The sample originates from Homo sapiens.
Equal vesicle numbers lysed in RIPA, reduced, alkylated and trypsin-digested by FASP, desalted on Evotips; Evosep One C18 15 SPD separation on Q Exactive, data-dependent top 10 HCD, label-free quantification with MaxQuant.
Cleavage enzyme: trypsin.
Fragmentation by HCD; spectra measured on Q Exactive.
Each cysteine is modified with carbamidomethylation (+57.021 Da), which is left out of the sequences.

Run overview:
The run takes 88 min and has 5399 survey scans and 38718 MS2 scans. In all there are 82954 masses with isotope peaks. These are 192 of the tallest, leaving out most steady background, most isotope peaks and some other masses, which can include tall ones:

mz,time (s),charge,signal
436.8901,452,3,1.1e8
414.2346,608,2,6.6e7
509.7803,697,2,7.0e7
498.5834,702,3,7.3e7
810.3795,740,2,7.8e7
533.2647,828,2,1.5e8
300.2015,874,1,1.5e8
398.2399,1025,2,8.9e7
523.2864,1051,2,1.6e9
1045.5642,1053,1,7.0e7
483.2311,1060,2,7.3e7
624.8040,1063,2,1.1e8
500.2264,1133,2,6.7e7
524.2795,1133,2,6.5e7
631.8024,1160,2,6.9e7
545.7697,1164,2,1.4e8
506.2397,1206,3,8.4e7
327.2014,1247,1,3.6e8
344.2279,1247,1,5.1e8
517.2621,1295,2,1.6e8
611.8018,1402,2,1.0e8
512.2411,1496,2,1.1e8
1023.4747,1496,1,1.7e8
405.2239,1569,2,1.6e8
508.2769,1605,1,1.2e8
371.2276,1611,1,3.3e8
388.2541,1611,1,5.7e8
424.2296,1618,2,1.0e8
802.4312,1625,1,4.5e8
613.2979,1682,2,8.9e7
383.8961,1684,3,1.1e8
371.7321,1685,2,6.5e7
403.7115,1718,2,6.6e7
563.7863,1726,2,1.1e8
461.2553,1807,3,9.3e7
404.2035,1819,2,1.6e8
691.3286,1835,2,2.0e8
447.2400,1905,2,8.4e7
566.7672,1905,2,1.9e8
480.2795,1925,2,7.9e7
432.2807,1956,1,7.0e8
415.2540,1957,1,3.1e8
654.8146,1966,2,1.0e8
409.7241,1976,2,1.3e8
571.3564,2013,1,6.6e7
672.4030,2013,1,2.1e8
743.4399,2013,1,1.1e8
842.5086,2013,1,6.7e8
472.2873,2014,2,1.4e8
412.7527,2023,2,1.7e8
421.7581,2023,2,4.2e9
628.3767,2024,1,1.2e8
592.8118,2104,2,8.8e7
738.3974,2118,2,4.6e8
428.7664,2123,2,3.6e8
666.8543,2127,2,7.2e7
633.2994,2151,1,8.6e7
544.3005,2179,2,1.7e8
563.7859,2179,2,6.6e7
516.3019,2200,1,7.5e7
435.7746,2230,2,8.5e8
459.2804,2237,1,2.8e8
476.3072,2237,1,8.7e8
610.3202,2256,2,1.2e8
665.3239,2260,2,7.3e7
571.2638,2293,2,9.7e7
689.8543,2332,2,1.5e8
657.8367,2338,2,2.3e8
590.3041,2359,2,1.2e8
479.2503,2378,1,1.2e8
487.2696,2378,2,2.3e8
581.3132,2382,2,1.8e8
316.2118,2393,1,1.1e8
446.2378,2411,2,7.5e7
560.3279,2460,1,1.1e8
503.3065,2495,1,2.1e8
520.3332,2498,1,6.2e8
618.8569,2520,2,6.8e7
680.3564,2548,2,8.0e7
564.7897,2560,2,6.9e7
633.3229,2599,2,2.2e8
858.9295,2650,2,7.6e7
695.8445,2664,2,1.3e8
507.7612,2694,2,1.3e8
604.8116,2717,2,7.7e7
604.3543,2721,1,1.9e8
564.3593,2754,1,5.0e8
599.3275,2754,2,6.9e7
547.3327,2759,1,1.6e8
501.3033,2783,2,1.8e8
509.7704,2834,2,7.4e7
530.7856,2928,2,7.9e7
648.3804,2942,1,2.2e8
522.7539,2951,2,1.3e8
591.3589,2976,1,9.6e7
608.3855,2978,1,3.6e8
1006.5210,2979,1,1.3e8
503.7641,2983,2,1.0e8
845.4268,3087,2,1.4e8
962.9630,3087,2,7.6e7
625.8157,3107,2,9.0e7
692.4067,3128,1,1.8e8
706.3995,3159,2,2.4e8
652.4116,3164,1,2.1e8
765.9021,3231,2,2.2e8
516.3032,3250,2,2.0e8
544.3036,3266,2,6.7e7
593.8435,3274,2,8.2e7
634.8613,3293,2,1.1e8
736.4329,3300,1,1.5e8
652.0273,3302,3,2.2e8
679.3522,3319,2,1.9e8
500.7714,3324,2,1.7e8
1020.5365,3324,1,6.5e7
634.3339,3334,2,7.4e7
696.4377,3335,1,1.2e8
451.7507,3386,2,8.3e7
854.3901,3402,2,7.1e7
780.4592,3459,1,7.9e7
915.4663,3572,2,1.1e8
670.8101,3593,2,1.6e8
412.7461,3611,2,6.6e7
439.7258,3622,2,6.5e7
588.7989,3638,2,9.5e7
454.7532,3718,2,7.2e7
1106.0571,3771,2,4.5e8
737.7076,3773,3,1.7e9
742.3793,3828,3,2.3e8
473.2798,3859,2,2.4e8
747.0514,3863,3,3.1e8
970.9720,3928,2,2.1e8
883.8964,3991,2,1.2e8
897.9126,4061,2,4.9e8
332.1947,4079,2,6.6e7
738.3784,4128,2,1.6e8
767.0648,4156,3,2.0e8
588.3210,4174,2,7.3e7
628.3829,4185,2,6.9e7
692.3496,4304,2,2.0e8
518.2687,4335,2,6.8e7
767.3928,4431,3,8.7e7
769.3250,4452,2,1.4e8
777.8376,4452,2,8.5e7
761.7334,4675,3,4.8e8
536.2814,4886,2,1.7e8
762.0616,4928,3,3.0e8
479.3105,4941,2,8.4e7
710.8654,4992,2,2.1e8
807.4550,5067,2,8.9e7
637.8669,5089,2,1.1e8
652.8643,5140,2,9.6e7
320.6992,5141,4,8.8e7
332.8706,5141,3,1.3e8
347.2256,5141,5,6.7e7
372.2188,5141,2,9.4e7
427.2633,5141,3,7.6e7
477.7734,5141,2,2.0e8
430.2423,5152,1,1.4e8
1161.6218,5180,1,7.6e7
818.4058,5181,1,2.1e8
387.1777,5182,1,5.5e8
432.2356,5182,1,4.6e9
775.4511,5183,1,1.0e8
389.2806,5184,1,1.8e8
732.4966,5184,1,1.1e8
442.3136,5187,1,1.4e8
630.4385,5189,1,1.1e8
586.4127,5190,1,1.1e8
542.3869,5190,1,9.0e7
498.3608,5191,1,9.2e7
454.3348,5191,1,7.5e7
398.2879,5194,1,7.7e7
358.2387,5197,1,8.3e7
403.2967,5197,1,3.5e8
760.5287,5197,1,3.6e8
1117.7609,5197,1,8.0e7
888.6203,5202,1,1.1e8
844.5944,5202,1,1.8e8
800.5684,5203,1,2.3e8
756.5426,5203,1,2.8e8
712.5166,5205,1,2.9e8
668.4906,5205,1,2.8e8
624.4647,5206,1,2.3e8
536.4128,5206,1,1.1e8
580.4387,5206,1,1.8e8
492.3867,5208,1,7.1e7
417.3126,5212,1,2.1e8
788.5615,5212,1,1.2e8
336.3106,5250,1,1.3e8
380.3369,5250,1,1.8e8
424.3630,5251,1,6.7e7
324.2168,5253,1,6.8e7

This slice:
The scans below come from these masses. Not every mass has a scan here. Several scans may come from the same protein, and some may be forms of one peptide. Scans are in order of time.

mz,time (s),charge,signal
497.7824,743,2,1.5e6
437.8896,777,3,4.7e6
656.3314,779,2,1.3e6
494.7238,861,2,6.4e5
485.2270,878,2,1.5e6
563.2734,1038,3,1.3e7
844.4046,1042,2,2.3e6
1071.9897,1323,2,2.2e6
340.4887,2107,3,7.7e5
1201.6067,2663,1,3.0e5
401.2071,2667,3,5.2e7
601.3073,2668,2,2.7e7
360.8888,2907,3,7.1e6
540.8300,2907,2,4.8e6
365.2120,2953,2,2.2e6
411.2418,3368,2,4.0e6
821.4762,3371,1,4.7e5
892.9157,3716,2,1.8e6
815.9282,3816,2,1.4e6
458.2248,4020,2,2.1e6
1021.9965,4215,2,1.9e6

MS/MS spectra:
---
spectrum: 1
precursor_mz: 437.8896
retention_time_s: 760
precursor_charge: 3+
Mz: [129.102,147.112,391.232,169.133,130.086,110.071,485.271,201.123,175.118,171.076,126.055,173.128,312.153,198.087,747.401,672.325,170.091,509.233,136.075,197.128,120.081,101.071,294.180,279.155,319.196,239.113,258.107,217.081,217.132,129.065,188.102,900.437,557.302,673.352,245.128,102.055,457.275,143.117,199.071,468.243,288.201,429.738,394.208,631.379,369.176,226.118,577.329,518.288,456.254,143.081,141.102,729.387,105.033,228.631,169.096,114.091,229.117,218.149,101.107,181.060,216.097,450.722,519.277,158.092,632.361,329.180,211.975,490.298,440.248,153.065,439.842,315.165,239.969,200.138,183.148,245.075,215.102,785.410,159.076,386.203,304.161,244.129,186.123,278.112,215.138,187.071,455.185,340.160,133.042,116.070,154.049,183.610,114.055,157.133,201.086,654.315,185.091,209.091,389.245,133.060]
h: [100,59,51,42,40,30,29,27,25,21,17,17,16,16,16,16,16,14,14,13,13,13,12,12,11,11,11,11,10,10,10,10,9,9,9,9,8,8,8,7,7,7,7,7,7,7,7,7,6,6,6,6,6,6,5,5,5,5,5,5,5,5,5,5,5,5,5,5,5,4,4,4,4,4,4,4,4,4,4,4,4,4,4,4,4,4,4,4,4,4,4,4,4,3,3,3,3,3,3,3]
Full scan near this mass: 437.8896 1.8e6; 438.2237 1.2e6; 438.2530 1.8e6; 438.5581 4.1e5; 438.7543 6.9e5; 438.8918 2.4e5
Best match: QSPVDIDTHTAK (prob. 0.99)
Interpreted peaks:
a1: 101.071
K immonium: 101.107
H immonium: 110.071
y1-H2O: 129.102
y1-NH3: 130.086
y1: 147.112
a2: 188.102
b2-H2O: 198.087
b2-NH3: 199.071
y2-H2O: 200.138
y2-NH3: 201.123
b2: 216.097
y2: 218.149
y4++: 228.631
y5++: 279.155
PVD internal: 312.153
y3: 319.196
THT internal: 340.160
b4-H2O: 394.208
y8++: 450.722
DTHT internal: 455.185
y4: 456.254
b5-H2O: 509.233
y5: 557.302
y6-H2O: 654.315
y6: 672.325
y7: 785.410
y8: 900.437
Likely also present: KGEAVPFK (2+), giving b2 186.123, y2 294.180, b3 315.165, b4 386.203, y3 391.232, b5 485.271, y4 490.298, b7 729.387, y7 747.401

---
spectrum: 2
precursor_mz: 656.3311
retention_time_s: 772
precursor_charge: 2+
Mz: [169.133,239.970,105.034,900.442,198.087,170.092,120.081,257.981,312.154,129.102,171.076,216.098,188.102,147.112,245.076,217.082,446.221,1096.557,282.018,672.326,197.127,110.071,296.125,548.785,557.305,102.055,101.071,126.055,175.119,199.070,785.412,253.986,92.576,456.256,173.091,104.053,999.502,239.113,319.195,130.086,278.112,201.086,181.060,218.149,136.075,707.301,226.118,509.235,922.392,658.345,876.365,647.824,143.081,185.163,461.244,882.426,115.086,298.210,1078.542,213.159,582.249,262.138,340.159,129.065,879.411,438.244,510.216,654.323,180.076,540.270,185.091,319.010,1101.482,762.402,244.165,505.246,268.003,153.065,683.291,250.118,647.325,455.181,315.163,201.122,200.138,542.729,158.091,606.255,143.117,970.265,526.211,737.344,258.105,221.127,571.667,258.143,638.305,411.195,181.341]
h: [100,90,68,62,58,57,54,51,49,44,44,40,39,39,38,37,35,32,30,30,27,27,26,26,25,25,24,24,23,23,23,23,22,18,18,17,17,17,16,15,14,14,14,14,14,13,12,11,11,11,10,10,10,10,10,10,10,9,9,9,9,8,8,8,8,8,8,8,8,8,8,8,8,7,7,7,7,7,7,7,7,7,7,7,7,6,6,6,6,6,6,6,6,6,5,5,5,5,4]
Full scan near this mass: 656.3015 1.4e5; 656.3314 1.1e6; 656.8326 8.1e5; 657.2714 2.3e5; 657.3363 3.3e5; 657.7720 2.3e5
Same neutral mass as scan 1, at another charge and at about the same time. Recurring here: that scan's y1, y2, y3, y4, y5, y6, y7 and y8.
Best match: QSPVDIDTHTAK (prob. 0.99)
Interpreted peaks:
a1: 101.071
H immonium: 110.071
y1-H2O: 129.102
y1-NH3: 130.086
y1: 147.112
a2: 188.102
b2-H2O: 198.087
b2-NH3: 199.070
y2-H2O: 200.138
y2-NH3: 201.122
b2: 216.098
y2: 218.149
b3-NH3: 296.125
PVD internal: 312.154
y3: 319.195
THT internal: 340.159
THTA internal: 411.195
y4-H2O: 438.244
y4: 456.256
b5-H2O: 509.235
b5-NH3: 510.216
y5-NH3: 540.270
y10++: 548.785
y5: 557.305
precursor-H2O++: 647.325
precursor-NH3++: 647.824
y6-H2O: 654.323
y6: 672.326
b7-H2O: 737.344
y7: 785.412
y8-H2O: 882.426
y8: 900.442
y9: 999.502
y10-H2O: 1078.542
y10: 1096.557

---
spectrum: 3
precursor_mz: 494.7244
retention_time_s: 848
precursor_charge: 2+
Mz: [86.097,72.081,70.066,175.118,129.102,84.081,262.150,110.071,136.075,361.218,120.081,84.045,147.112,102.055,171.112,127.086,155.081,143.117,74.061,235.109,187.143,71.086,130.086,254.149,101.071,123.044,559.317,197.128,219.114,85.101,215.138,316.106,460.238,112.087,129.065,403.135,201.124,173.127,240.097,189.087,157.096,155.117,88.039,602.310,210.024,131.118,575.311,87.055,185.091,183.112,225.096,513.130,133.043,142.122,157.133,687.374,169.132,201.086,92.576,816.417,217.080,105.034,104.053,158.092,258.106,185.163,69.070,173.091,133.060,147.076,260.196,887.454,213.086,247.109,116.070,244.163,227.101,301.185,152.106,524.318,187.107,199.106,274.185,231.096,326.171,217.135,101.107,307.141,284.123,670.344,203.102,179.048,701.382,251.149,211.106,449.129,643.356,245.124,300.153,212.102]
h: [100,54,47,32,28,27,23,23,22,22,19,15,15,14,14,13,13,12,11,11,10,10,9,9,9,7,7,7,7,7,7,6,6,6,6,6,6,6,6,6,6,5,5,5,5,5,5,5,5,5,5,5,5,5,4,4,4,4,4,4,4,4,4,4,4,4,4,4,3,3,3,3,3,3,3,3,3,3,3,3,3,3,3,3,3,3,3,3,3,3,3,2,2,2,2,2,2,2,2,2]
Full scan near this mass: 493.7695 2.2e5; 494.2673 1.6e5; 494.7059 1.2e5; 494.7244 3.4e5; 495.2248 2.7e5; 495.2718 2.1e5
Best match: LTELESHC (prob. 0.90)
Interpreted peaks:
T immonium: 74.061
E-H2O immonium: 84.045
L/I immonium: 86.097
E immonium: 102.055
H immonium: 110.071
C(cam) immonium: 133.043
y1: 179.048
a2: 187.143
b2-H2O: 197.128
b2: 215.138
y2: 316.106
b3-H2O: 326.171
y3: 403.135
Likely also present: VAEQVGIDR (2+), giving b2 171.112, y1 175.118, b3 300.153, y5 559.317, y6 687.374, y7 816.417, y8 887.454

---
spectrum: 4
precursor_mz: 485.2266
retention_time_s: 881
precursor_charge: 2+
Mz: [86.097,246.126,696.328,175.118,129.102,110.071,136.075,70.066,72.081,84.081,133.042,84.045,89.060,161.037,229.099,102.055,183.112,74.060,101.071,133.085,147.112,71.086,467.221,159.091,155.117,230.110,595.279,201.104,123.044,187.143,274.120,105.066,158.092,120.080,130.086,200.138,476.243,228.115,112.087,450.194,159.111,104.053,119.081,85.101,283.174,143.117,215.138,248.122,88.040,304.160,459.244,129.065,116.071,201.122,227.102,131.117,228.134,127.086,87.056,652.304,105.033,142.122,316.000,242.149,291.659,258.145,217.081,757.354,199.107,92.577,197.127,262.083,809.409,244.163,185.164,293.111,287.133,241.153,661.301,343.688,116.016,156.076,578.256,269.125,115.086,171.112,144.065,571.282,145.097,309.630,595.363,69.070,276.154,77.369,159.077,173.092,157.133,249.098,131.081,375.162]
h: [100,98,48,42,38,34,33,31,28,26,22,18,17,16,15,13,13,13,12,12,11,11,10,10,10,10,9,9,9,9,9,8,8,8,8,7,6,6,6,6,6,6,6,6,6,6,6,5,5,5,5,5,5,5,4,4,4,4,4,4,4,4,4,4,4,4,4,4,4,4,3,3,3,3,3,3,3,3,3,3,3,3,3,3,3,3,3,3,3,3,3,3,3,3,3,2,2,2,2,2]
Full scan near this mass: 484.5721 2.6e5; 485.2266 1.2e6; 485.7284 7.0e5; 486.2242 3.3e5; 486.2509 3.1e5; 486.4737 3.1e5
Best match: CITQYER (prob. 0.99)
Interpreted peaks:
T immonium: 74.060
E-H2O immonium: 84.045
L/I immonium: 86.097
Q immonium: 101.071
E immonium: 102.055
R-NH3 immonium: 112.087
a1: 133.042
Y immonium: 136.075
y1-NH3: 158.092
y1: 175.118
a2: 246.126
b2: 274.120
y2-NH3: 287.133
y2: 304.160
y3-NH3: 450.194
y3: 467.221
y4-NH3: 578.256
y4: 595.279
y5: 696.328
y6: 809.409

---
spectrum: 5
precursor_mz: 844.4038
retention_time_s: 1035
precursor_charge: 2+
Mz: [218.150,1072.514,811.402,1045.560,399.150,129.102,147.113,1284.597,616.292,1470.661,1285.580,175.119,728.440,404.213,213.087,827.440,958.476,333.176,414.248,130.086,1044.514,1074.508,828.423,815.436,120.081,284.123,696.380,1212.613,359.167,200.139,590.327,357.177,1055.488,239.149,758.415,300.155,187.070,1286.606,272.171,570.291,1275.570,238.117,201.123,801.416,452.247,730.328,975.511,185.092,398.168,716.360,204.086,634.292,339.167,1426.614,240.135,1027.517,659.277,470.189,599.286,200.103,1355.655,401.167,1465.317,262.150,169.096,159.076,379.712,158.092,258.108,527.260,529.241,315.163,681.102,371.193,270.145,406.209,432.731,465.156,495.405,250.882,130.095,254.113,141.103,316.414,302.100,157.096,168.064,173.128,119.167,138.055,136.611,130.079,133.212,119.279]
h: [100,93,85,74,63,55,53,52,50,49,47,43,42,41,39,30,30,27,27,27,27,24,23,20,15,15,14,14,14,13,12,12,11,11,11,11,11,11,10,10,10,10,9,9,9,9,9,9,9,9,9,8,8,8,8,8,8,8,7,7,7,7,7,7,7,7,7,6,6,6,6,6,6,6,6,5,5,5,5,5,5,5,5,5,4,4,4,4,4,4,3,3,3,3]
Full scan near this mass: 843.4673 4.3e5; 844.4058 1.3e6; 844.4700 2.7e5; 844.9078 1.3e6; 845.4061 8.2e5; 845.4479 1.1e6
Best match: GTVRPANDFNPDADAK (prob. 0.99)
Interpreted peaks:
F immonium: 120.081
y1-H2O: 129.102
y1-NH3: 130.086
PA-CO internal: 141.103
y1: 147.113
b2: 159.076
PA internal: 169.096
PD-CO internal: 185.092
DA internal: 187.070
y2-H2O: 200.139
y2-NH3: 201.123
PD internal: 213.087
y2: 218.150
b3-H2O: 240.135
ADA internal: 258.108
PDA internal: 284.123
DAD internal: 302.100
y3-H2O: 315.163
y3: 333.176
PAND internal: 398.168
PDAD internal: 399.150
y4: 404.213
b8++: 406.209
b4: 414.248
PDADA internal: 470.189
y6: 616.292
b12-NH3++: 634.292
PANDFN internal: 659.277
b7: 696.380
y7: 730.328
b8: 811.402
b9: 958.476
a10: 1044.514
b10-NH3: 1055.488
b10: 1072.514
b12: 1284.597
b14: 1470.661

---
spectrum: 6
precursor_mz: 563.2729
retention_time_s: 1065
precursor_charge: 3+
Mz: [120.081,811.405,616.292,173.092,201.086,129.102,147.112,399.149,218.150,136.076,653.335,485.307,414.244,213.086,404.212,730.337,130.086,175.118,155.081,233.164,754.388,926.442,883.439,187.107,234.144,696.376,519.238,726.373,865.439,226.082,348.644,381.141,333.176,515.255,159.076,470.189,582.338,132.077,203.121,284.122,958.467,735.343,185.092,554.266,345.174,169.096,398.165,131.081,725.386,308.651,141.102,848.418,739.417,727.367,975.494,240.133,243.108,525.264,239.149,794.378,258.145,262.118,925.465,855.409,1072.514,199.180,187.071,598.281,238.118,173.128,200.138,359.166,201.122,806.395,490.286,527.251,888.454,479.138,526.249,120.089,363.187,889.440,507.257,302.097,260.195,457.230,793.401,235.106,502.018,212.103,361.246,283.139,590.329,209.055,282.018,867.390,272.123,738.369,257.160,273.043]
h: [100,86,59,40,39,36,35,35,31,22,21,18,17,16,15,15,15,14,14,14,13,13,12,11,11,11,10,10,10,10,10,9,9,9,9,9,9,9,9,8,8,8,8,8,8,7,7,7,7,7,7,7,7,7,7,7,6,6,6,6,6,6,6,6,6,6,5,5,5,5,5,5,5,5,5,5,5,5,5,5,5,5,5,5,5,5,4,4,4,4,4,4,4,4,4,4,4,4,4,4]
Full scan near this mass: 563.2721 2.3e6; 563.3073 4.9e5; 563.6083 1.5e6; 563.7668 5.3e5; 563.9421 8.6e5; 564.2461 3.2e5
Same neutral mass as scan 5, at another charge. Recurring here: scan 5's b9, b10, y1, y2, y3, y4, y6 and y7.
Best match: GTVRPANDFNPDADAK (prob. 0.99)
Interpreted peaks:
F immonium: 120.081
y1-H2O: 129.102
y1-NH3: 130.086
a2: 131.081
PA-CO internal: 141.102
y1: 147.112
b2: 159.076
PA internal: 169.096
PD-CO internal: 185.092
DA internal: 187.071
y2-H2O: 200.138
y2-NH3: 201.122
NP internal: 212.103
PD internal: 213.086
y2: 218.150
b3-H2O: 240.133
b3: 258.145
FN internal: 262.118
PAN internal: 283.139
PDA internal: 284.122
DAD internal: 302.097
y6++: 308.651
y3: 333.176
PAND internal: 398.165
PDAD internal: 399.149
y4: 404.212
b4: 414.244
PDADA internal: 470.189
y5: 519.238
b6: 582.338
y6-H2O: 598.281
y6: 616.292
b7: 696.376
y7: 730.337
b8-H2O: 793.401
b8-NH3: 794.378
b8: 811.405
b9: 958.467
b10: 1072.514

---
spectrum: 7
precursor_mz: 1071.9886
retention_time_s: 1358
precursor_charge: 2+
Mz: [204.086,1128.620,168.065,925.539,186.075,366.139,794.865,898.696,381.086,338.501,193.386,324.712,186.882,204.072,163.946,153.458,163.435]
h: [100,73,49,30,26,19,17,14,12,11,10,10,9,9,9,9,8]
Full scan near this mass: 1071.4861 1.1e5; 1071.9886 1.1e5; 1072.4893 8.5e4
Best match: CEDCGKAFSYNSSLLVHR (prob. 0.55); anything else (prob. 0.45)
Interpreted peaks:
y8: 925.539

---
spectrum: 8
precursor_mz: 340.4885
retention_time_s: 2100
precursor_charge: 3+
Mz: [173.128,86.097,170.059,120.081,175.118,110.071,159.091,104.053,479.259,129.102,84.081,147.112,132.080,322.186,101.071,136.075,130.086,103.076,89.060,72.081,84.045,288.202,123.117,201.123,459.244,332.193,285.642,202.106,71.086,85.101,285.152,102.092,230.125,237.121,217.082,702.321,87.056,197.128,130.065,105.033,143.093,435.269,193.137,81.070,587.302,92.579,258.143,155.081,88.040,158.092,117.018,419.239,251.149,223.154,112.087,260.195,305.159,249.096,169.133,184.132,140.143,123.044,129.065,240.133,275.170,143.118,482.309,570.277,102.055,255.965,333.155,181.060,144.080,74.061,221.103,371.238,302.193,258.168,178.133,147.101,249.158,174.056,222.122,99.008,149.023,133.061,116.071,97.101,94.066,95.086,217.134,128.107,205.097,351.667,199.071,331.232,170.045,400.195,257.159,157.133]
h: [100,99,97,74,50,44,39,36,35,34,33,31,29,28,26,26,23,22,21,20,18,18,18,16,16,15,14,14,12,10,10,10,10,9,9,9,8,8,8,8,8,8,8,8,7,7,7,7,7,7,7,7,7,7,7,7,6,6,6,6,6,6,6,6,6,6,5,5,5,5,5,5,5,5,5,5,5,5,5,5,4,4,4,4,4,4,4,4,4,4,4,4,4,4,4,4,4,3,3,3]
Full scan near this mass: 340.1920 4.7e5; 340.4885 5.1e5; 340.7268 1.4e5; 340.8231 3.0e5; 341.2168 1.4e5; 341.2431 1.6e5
Best match: WMDQHFR (prob. 0.85); anything else (prob. 0.15)
Interpreted peaks:
Q-NH3 immonium: 84.045
D immonium: 88.040
Q immonium: 101.071
M immonium: 104.053
H immonium: 110.071
R-NH3 immonium: 112.087
F immonium: 120.081
y1-NH3: 158.092
W immonium: 159.091
y1: 175.118
y3++: 230.125
y4-NH3++: 285.642
y2-NH3: 305.159
y2: 322.186
y5++: 351.667
y3: 459.244
y4-NH3: 570.277
y4: 587.302
y5: 702.321

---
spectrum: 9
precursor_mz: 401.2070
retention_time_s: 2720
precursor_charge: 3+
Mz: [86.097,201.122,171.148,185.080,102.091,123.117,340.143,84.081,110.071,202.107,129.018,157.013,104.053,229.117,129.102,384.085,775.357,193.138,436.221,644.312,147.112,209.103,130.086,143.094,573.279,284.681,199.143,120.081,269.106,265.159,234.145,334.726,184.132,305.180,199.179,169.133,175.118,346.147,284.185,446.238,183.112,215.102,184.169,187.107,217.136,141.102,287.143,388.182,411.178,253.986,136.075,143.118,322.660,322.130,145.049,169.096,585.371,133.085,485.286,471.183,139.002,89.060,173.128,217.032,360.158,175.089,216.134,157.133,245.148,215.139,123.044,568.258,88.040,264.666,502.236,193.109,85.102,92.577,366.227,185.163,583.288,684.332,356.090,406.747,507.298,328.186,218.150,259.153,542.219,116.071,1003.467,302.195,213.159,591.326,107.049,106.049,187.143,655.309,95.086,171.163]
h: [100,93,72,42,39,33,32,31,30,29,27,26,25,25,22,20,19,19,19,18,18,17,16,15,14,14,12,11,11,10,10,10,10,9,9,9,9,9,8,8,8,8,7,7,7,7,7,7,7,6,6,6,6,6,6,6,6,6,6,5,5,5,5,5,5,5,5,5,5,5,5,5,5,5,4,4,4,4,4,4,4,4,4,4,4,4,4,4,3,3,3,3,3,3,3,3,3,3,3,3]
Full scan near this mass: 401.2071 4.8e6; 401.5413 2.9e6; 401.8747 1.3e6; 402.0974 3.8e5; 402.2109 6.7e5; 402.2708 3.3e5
Best match: VVDLMAHMASK (prob. 0.99)
Interpreted peaks:
K-NH3 immonium: 84.081
L/I immonium: 86.097
D immonium: 88.040
M immonium: 104.053
H immonium: 110.071
y1-H2O: 129.102
y1-NH3: 130.086
y1: 147.112
a2: 171.148
b2: 199.143
y2-H2O: 216.134
y2: 234.145
y5++: 287.143
y3: 305.180
y6++: 322.660
VDL internal: 328.186
MAH internal: 340.143
DLM internal: 360.158
y7++: 388.182
AHMA internal: 411.178
y4: 436.221
MAHM internal: 471.183
y9++: 502.236
y5: 573.279
y6: 644.312
y7: 775.357
y9: 1003.467

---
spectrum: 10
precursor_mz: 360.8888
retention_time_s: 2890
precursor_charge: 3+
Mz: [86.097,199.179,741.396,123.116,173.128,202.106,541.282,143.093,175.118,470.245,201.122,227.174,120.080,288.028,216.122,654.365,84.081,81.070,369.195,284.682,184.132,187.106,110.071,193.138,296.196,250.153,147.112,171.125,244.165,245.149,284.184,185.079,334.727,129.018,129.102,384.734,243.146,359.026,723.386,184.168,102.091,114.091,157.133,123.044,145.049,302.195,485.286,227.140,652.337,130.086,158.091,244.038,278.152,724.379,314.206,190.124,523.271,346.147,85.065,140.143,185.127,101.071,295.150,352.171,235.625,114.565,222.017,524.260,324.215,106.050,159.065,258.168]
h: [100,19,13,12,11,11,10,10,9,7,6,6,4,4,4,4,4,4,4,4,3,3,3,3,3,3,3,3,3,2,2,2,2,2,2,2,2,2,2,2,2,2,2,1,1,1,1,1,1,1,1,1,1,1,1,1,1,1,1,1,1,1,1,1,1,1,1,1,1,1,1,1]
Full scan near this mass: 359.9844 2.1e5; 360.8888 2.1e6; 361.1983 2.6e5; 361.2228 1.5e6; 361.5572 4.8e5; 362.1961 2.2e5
Best match: ILISLATGHR (prob. 0.99)
Interpreted peaks:
L/I immonium: 86.097
H immonium: 110.071
LA-CO internal: 157.133
y1-NH3: 158.091
IS-CO internal: 173.128
y1: 175.118
LA internal: 185.127
a2: 199.179
IS internal: 201.122
b2: 227.174
y4++: 235.625
y2-NH3: 295.150
LIS-H2O internal: 296.196
LIS internal: 314.206
y3-NH3: 352.171
y3: 369.195
y4: 470.245
y5-H2O: 523.271
y5-NH3: 524.260
y5: 541.282
y6: 654.365
y7-H2O: 723.386
y7: 741.396

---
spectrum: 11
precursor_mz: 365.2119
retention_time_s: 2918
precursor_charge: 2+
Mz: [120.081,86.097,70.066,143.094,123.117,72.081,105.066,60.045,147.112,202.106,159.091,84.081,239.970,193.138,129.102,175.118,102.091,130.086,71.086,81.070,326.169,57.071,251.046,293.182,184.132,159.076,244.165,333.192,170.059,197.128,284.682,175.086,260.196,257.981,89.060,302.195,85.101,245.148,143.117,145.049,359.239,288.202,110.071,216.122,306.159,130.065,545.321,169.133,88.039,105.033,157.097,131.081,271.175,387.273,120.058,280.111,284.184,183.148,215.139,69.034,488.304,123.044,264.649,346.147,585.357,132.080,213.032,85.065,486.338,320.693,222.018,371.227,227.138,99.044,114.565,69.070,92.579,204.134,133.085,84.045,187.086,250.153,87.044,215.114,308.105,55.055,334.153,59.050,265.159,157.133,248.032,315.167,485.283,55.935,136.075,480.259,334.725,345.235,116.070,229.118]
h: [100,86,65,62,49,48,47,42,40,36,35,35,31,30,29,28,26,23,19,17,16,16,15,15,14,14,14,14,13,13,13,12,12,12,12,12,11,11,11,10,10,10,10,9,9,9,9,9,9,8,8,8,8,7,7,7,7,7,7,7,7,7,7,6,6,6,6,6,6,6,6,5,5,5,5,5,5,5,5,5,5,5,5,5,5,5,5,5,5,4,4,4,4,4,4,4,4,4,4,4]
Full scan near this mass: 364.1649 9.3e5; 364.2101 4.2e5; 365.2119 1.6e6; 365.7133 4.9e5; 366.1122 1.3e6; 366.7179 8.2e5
Best match: SPGVEIK (prob. 0.95)
Interpreted peaks:
a1: 60.045
P immonium: 70.066
V immonium: 72.081
E-H2O immonium: 84.045
K-NH3 immonium: 84.081
L/I immonium: 86.097
y1-H2O: 129.102
y1-NH3: 130.086
y1: 147.112
a2: 157.097
y2: 260.196
y3-H2O: 371.227
y4: 488.304
y5: 545.321

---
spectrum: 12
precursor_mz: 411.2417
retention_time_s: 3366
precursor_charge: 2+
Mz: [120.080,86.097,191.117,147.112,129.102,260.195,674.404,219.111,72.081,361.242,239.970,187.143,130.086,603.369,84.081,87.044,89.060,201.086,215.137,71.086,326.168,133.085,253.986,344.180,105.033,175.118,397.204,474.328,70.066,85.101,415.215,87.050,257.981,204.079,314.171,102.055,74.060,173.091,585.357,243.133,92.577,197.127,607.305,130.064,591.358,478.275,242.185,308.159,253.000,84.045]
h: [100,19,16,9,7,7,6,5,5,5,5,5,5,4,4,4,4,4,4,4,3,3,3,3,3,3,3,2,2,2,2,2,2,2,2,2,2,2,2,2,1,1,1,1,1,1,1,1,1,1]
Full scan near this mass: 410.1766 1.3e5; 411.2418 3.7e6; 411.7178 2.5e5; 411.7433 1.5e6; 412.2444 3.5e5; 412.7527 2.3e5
Best match: FAELTLK (prob. 0.99)
Interpreted peaks:
T immonium: 74.060
E-H2O immonium: 84.045
K-NH3 immonium: 84.081
L/I immonium: 86.097
E immonium: 102.055
F immonium: 120.080
y1-H2O: 129.102
y1-NH3: 130.086
y1: 147.112
AE-CO internal: 173.091
LT-CO internal: 187.143
a2: 191.117
LT-H2O internal: 197.127
AE internal: 201.086
LT internal: 215.137
b2: 219.111
y2-H2O: 242.185
EL internal: 243.133
y2: 260.195
AEL internal: 314.171
ELT-H2O internal: 326.168
ELT internal: 344.180
y3: 361.242
AELT internal: 415.215
y4: 474.328
y5-H2O: 585.357
y5: 603.369
y6: 674.404

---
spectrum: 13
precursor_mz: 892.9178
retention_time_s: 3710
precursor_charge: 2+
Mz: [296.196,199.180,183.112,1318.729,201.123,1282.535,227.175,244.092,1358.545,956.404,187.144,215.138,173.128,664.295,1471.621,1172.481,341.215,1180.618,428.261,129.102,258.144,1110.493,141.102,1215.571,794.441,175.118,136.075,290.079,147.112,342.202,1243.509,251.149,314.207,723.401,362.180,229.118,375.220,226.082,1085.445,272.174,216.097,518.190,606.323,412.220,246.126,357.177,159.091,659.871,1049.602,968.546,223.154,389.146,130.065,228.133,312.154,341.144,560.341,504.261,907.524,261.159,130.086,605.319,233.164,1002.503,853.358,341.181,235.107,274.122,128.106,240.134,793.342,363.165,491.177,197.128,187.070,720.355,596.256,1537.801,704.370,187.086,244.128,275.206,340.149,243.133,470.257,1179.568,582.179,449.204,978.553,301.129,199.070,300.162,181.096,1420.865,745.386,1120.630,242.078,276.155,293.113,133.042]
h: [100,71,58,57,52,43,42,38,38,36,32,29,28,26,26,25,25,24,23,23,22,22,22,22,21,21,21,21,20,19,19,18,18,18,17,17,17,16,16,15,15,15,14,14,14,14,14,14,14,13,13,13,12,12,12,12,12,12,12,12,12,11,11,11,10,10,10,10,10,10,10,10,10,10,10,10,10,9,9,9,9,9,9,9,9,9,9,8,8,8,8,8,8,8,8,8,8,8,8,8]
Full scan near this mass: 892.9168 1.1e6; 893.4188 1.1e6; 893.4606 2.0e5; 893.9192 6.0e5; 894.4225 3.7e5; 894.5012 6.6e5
Best match: VTLLDASEYECEVEK (prob. 0.99)
Interpreted peaks:
y1-H2O: 129.102
y1-NH3: 130.086
C(cam) immonium: 133.042
Y immonium: 136.075
y1: 147.112
a2: 173.128
b2-H2O: 183.112
b2: 201.123
y2-H2O: 258.144
y2: 276.155
b3-H2O: 296.196
b3: 314.207
LLD internal: 342.202
y3: 375.220
CEV internal: 389.146
y4: 504.261
ECEV internal: 518.190
y5: 664.295
y6: 793.342
y7: 956.404
y8: 1085.445
y9: 1172.481
y10: 1243.509
y11: 1358.545
y12: 1471.621

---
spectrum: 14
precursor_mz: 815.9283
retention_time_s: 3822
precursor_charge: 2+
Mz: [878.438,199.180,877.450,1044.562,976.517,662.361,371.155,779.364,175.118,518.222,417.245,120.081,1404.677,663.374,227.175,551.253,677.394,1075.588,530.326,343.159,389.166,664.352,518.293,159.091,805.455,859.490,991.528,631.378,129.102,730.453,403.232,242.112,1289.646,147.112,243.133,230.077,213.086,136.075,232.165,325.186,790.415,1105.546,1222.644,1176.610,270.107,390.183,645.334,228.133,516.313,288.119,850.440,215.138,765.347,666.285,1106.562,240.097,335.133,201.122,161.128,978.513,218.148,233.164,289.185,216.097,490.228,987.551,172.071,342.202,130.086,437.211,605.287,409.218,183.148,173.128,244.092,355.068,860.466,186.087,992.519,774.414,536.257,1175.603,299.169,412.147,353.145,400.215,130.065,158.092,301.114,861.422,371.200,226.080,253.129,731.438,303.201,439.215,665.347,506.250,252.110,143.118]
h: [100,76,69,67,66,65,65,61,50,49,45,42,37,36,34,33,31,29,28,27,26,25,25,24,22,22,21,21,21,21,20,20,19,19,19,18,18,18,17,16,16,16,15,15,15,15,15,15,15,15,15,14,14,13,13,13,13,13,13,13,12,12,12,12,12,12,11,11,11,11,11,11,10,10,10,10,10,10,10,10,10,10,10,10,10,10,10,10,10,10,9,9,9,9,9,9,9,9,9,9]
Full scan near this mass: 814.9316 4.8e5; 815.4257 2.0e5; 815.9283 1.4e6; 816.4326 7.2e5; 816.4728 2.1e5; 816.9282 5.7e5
Best match: IIDNMGQEVITLER (prob. 0.99)
Interpreted peaks:
y1-NH3: 158.092
y1: 175.118
a2: 199.180
b2: 227.175
b3: 342.202
IDN internal: 343.159
y3-NH3: 400.215
y3: 417.245
b4-NH3: 439.215
y4: 518.293
y5: 631.378
y11++: 645.334
y6: 730.453
y7: 859.490
y8: 987.551
y9: 1044.562
y10: 1175.603
y11: 1289.646
y12: 1404.677

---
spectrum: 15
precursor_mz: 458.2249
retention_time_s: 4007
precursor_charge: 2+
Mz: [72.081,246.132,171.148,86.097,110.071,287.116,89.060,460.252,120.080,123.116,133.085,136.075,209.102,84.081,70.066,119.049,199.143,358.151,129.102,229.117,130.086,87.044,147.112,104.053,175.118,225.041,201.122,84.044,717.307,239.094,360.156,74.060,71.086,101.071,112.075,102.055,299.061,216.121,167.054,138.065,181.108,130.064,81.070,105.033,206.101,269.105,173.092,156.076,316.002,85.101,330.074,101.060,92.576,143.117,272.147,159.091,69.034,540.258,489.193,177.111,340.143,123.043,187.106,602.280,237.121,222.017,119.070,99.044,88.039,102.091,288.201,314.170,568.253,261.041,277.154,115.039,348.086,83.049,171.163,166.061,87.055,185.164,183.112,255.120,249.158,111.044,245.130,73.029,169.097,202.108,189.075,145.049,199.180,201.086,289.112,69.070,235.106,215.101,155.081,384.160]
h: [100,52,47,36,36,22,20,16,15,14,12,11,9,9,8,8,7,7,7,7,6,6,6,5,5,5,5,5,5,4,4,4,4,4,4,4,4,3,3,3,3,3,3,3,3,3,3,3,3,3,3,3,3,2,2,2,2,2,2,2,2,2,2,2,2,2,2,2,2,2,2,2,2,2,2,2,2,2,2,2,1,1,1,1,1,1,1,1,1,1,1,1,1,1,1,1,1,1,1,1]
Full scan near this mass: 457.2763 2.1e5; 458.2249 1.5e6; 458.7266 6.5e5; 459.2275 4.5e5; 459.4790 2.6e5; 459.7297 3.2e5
Compared with scan 9, this peptide measures about 286.16 Da lighter. Recurring here: that scan's b2. Moved by the same mass: that scan's y5 to 287.116 (y2 here), y6 to 358.151 (y3 here), y7 to 489.193 (y4 here), y9 to 717.307 (y6 here).
Best match: VVDLMAHM (prob. 0.55); anything else (prob. 0.45)
Interpreted peaks:
V immonium: 72.081
L/I immonium: 86.097
D immonium: 88.039
M immonium: 104.053
H immonium: 110.071
a2: 171.148
AH-CO internal: 181.108
VD-CO internal: 187.106
b2: 199.143
DL-CO internal: 201.122
AH internal: 209.102
VD internal: 215.101
DL internal: 229.117
LM internal: 245.130
y2-H2O: 269.105
y2: 287.116
b3: 314.170
y3-H2O: 340.143
y3: 358.151
DLM internal: 360.156
y4: 489.193
y5: 602.280
y6: 717.307

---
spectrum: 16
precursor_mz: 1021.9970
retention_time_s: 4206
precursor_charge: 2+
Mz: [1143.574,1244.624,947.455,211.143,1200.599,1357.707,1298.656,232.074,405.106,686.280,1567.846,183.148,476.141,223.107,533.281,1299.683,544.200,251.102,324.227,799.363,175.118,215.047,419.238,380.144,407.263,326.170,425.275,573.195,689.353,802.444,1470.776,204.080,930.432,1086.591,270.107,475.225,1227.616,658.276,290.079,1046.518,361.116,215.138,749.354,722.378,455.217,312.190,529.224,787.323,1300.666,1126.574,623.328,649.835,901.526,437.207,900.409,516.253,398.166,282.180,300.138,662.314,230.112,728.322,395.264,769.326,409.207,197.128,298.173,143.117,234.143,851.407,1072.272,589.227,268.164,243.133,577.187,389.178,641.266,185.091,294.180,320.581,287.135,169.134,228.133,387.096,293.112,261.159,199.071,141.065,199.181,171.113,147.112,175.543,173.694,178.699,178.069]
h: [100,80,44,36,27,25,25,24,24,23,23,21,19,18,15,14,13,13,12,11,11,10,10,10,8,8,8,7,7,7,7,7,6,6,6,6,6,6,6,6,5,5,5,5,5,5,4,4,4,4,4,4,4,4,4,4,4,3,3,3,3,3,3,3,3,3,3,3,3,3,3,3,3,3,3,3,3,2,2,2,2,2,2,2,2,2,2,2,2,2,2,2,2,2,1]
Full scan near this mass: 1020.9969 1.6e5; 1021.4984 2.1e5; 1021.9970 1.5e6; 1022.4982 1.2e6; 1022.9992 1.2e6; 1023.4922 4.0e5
Best match: ACEDPLITPVPTSENPFR (prob. 0.99)
Interpreted peaks:
PV-CO internal: 169.134
y1: 175.118
PL-CO internal: 183.148
PV internal: 197.128
a2: 204.080
PL internal: 211.143
IT internal: 215.138
b2: 232.074
CE internal: 290.079
PVP internal: 294.180
TPV internal: 298.173
ITP internal: 312.190
PLI internal: 324.227
DPL internal: 326.170
b3: 361.116
CED-H2O internal: 387.096
CED internal: 405.106
y3: 419.238
PLIT internal: 425.275
b4: 476.141
y4-NH3: 516.253
PTSEN internal: 529.224
y4: 533.281
b5: 573.195
b6: 686.280
y6: 749.354
b7: 799.363
b8: 900.409
y8-NH3: 930.432
y8: 947.455
y9: 1046.518
y10: 1143.574
y11: 1244.624
y12: 1357.707
y13: 1470.776
y14: 1567.846

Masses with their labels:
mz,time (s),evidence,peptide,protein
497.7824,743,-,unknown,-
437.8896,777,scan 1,QSPVDIDTHTAK,CA2
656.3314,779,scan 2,QSPVDIDTHTAK,CA2
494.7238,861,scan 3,LTELESHC,SLC6A13
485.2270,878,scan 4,CITQYER,PRNP
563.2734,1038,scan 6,GTVRPANDFNPDADAK,ANXA6
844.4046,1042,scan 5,GTVRPANDFNPDADAK,ANXA6
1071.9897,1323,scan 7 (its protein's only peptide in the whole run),CEDCGKAFSYNSSLLVHR (uncertain),"ZNF197, if the peptide is right (rests on one peptide)"
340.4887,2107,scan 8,WMDQHFR,GPI
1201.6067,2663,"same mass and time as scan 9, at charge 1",VVDLMAHMASK,GAPDH
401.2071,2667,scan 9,VVDLMAHMASK,GAPDH
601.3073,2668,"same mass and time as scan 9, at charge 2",VVDLMAHMASK,GAPDH
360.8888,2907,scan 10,ILISLATGHR,ANXA6
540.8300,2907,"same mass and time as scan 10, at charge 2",ILISLATGHR,ANXA6
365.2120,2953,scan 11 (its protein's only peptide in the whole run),SPGVEIK,KCTD3 (rests on one peptide)
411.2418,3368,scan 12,FAELTLK,ALDH1L1
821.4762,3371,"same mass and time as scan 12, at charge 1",FAELTLK,ALDH1L1
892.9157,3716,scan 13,VTLLDASEYECEVEK,EPB41L1
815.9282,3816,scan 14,IIDNMGQEVITLER,PLSCR1
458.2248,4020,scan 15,VVDLMAHM (uncertain),"GAPDH, if the peptide is right"
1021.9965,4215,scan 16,ACEDPLITPVPTSENPFR,GNG3

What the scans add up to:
- Scans 5, 6 and 10: 2 peptides of Annexin A6 (ANXA6, P08133). These scans cover residues 355-370 and 500-509 of its 673 residues.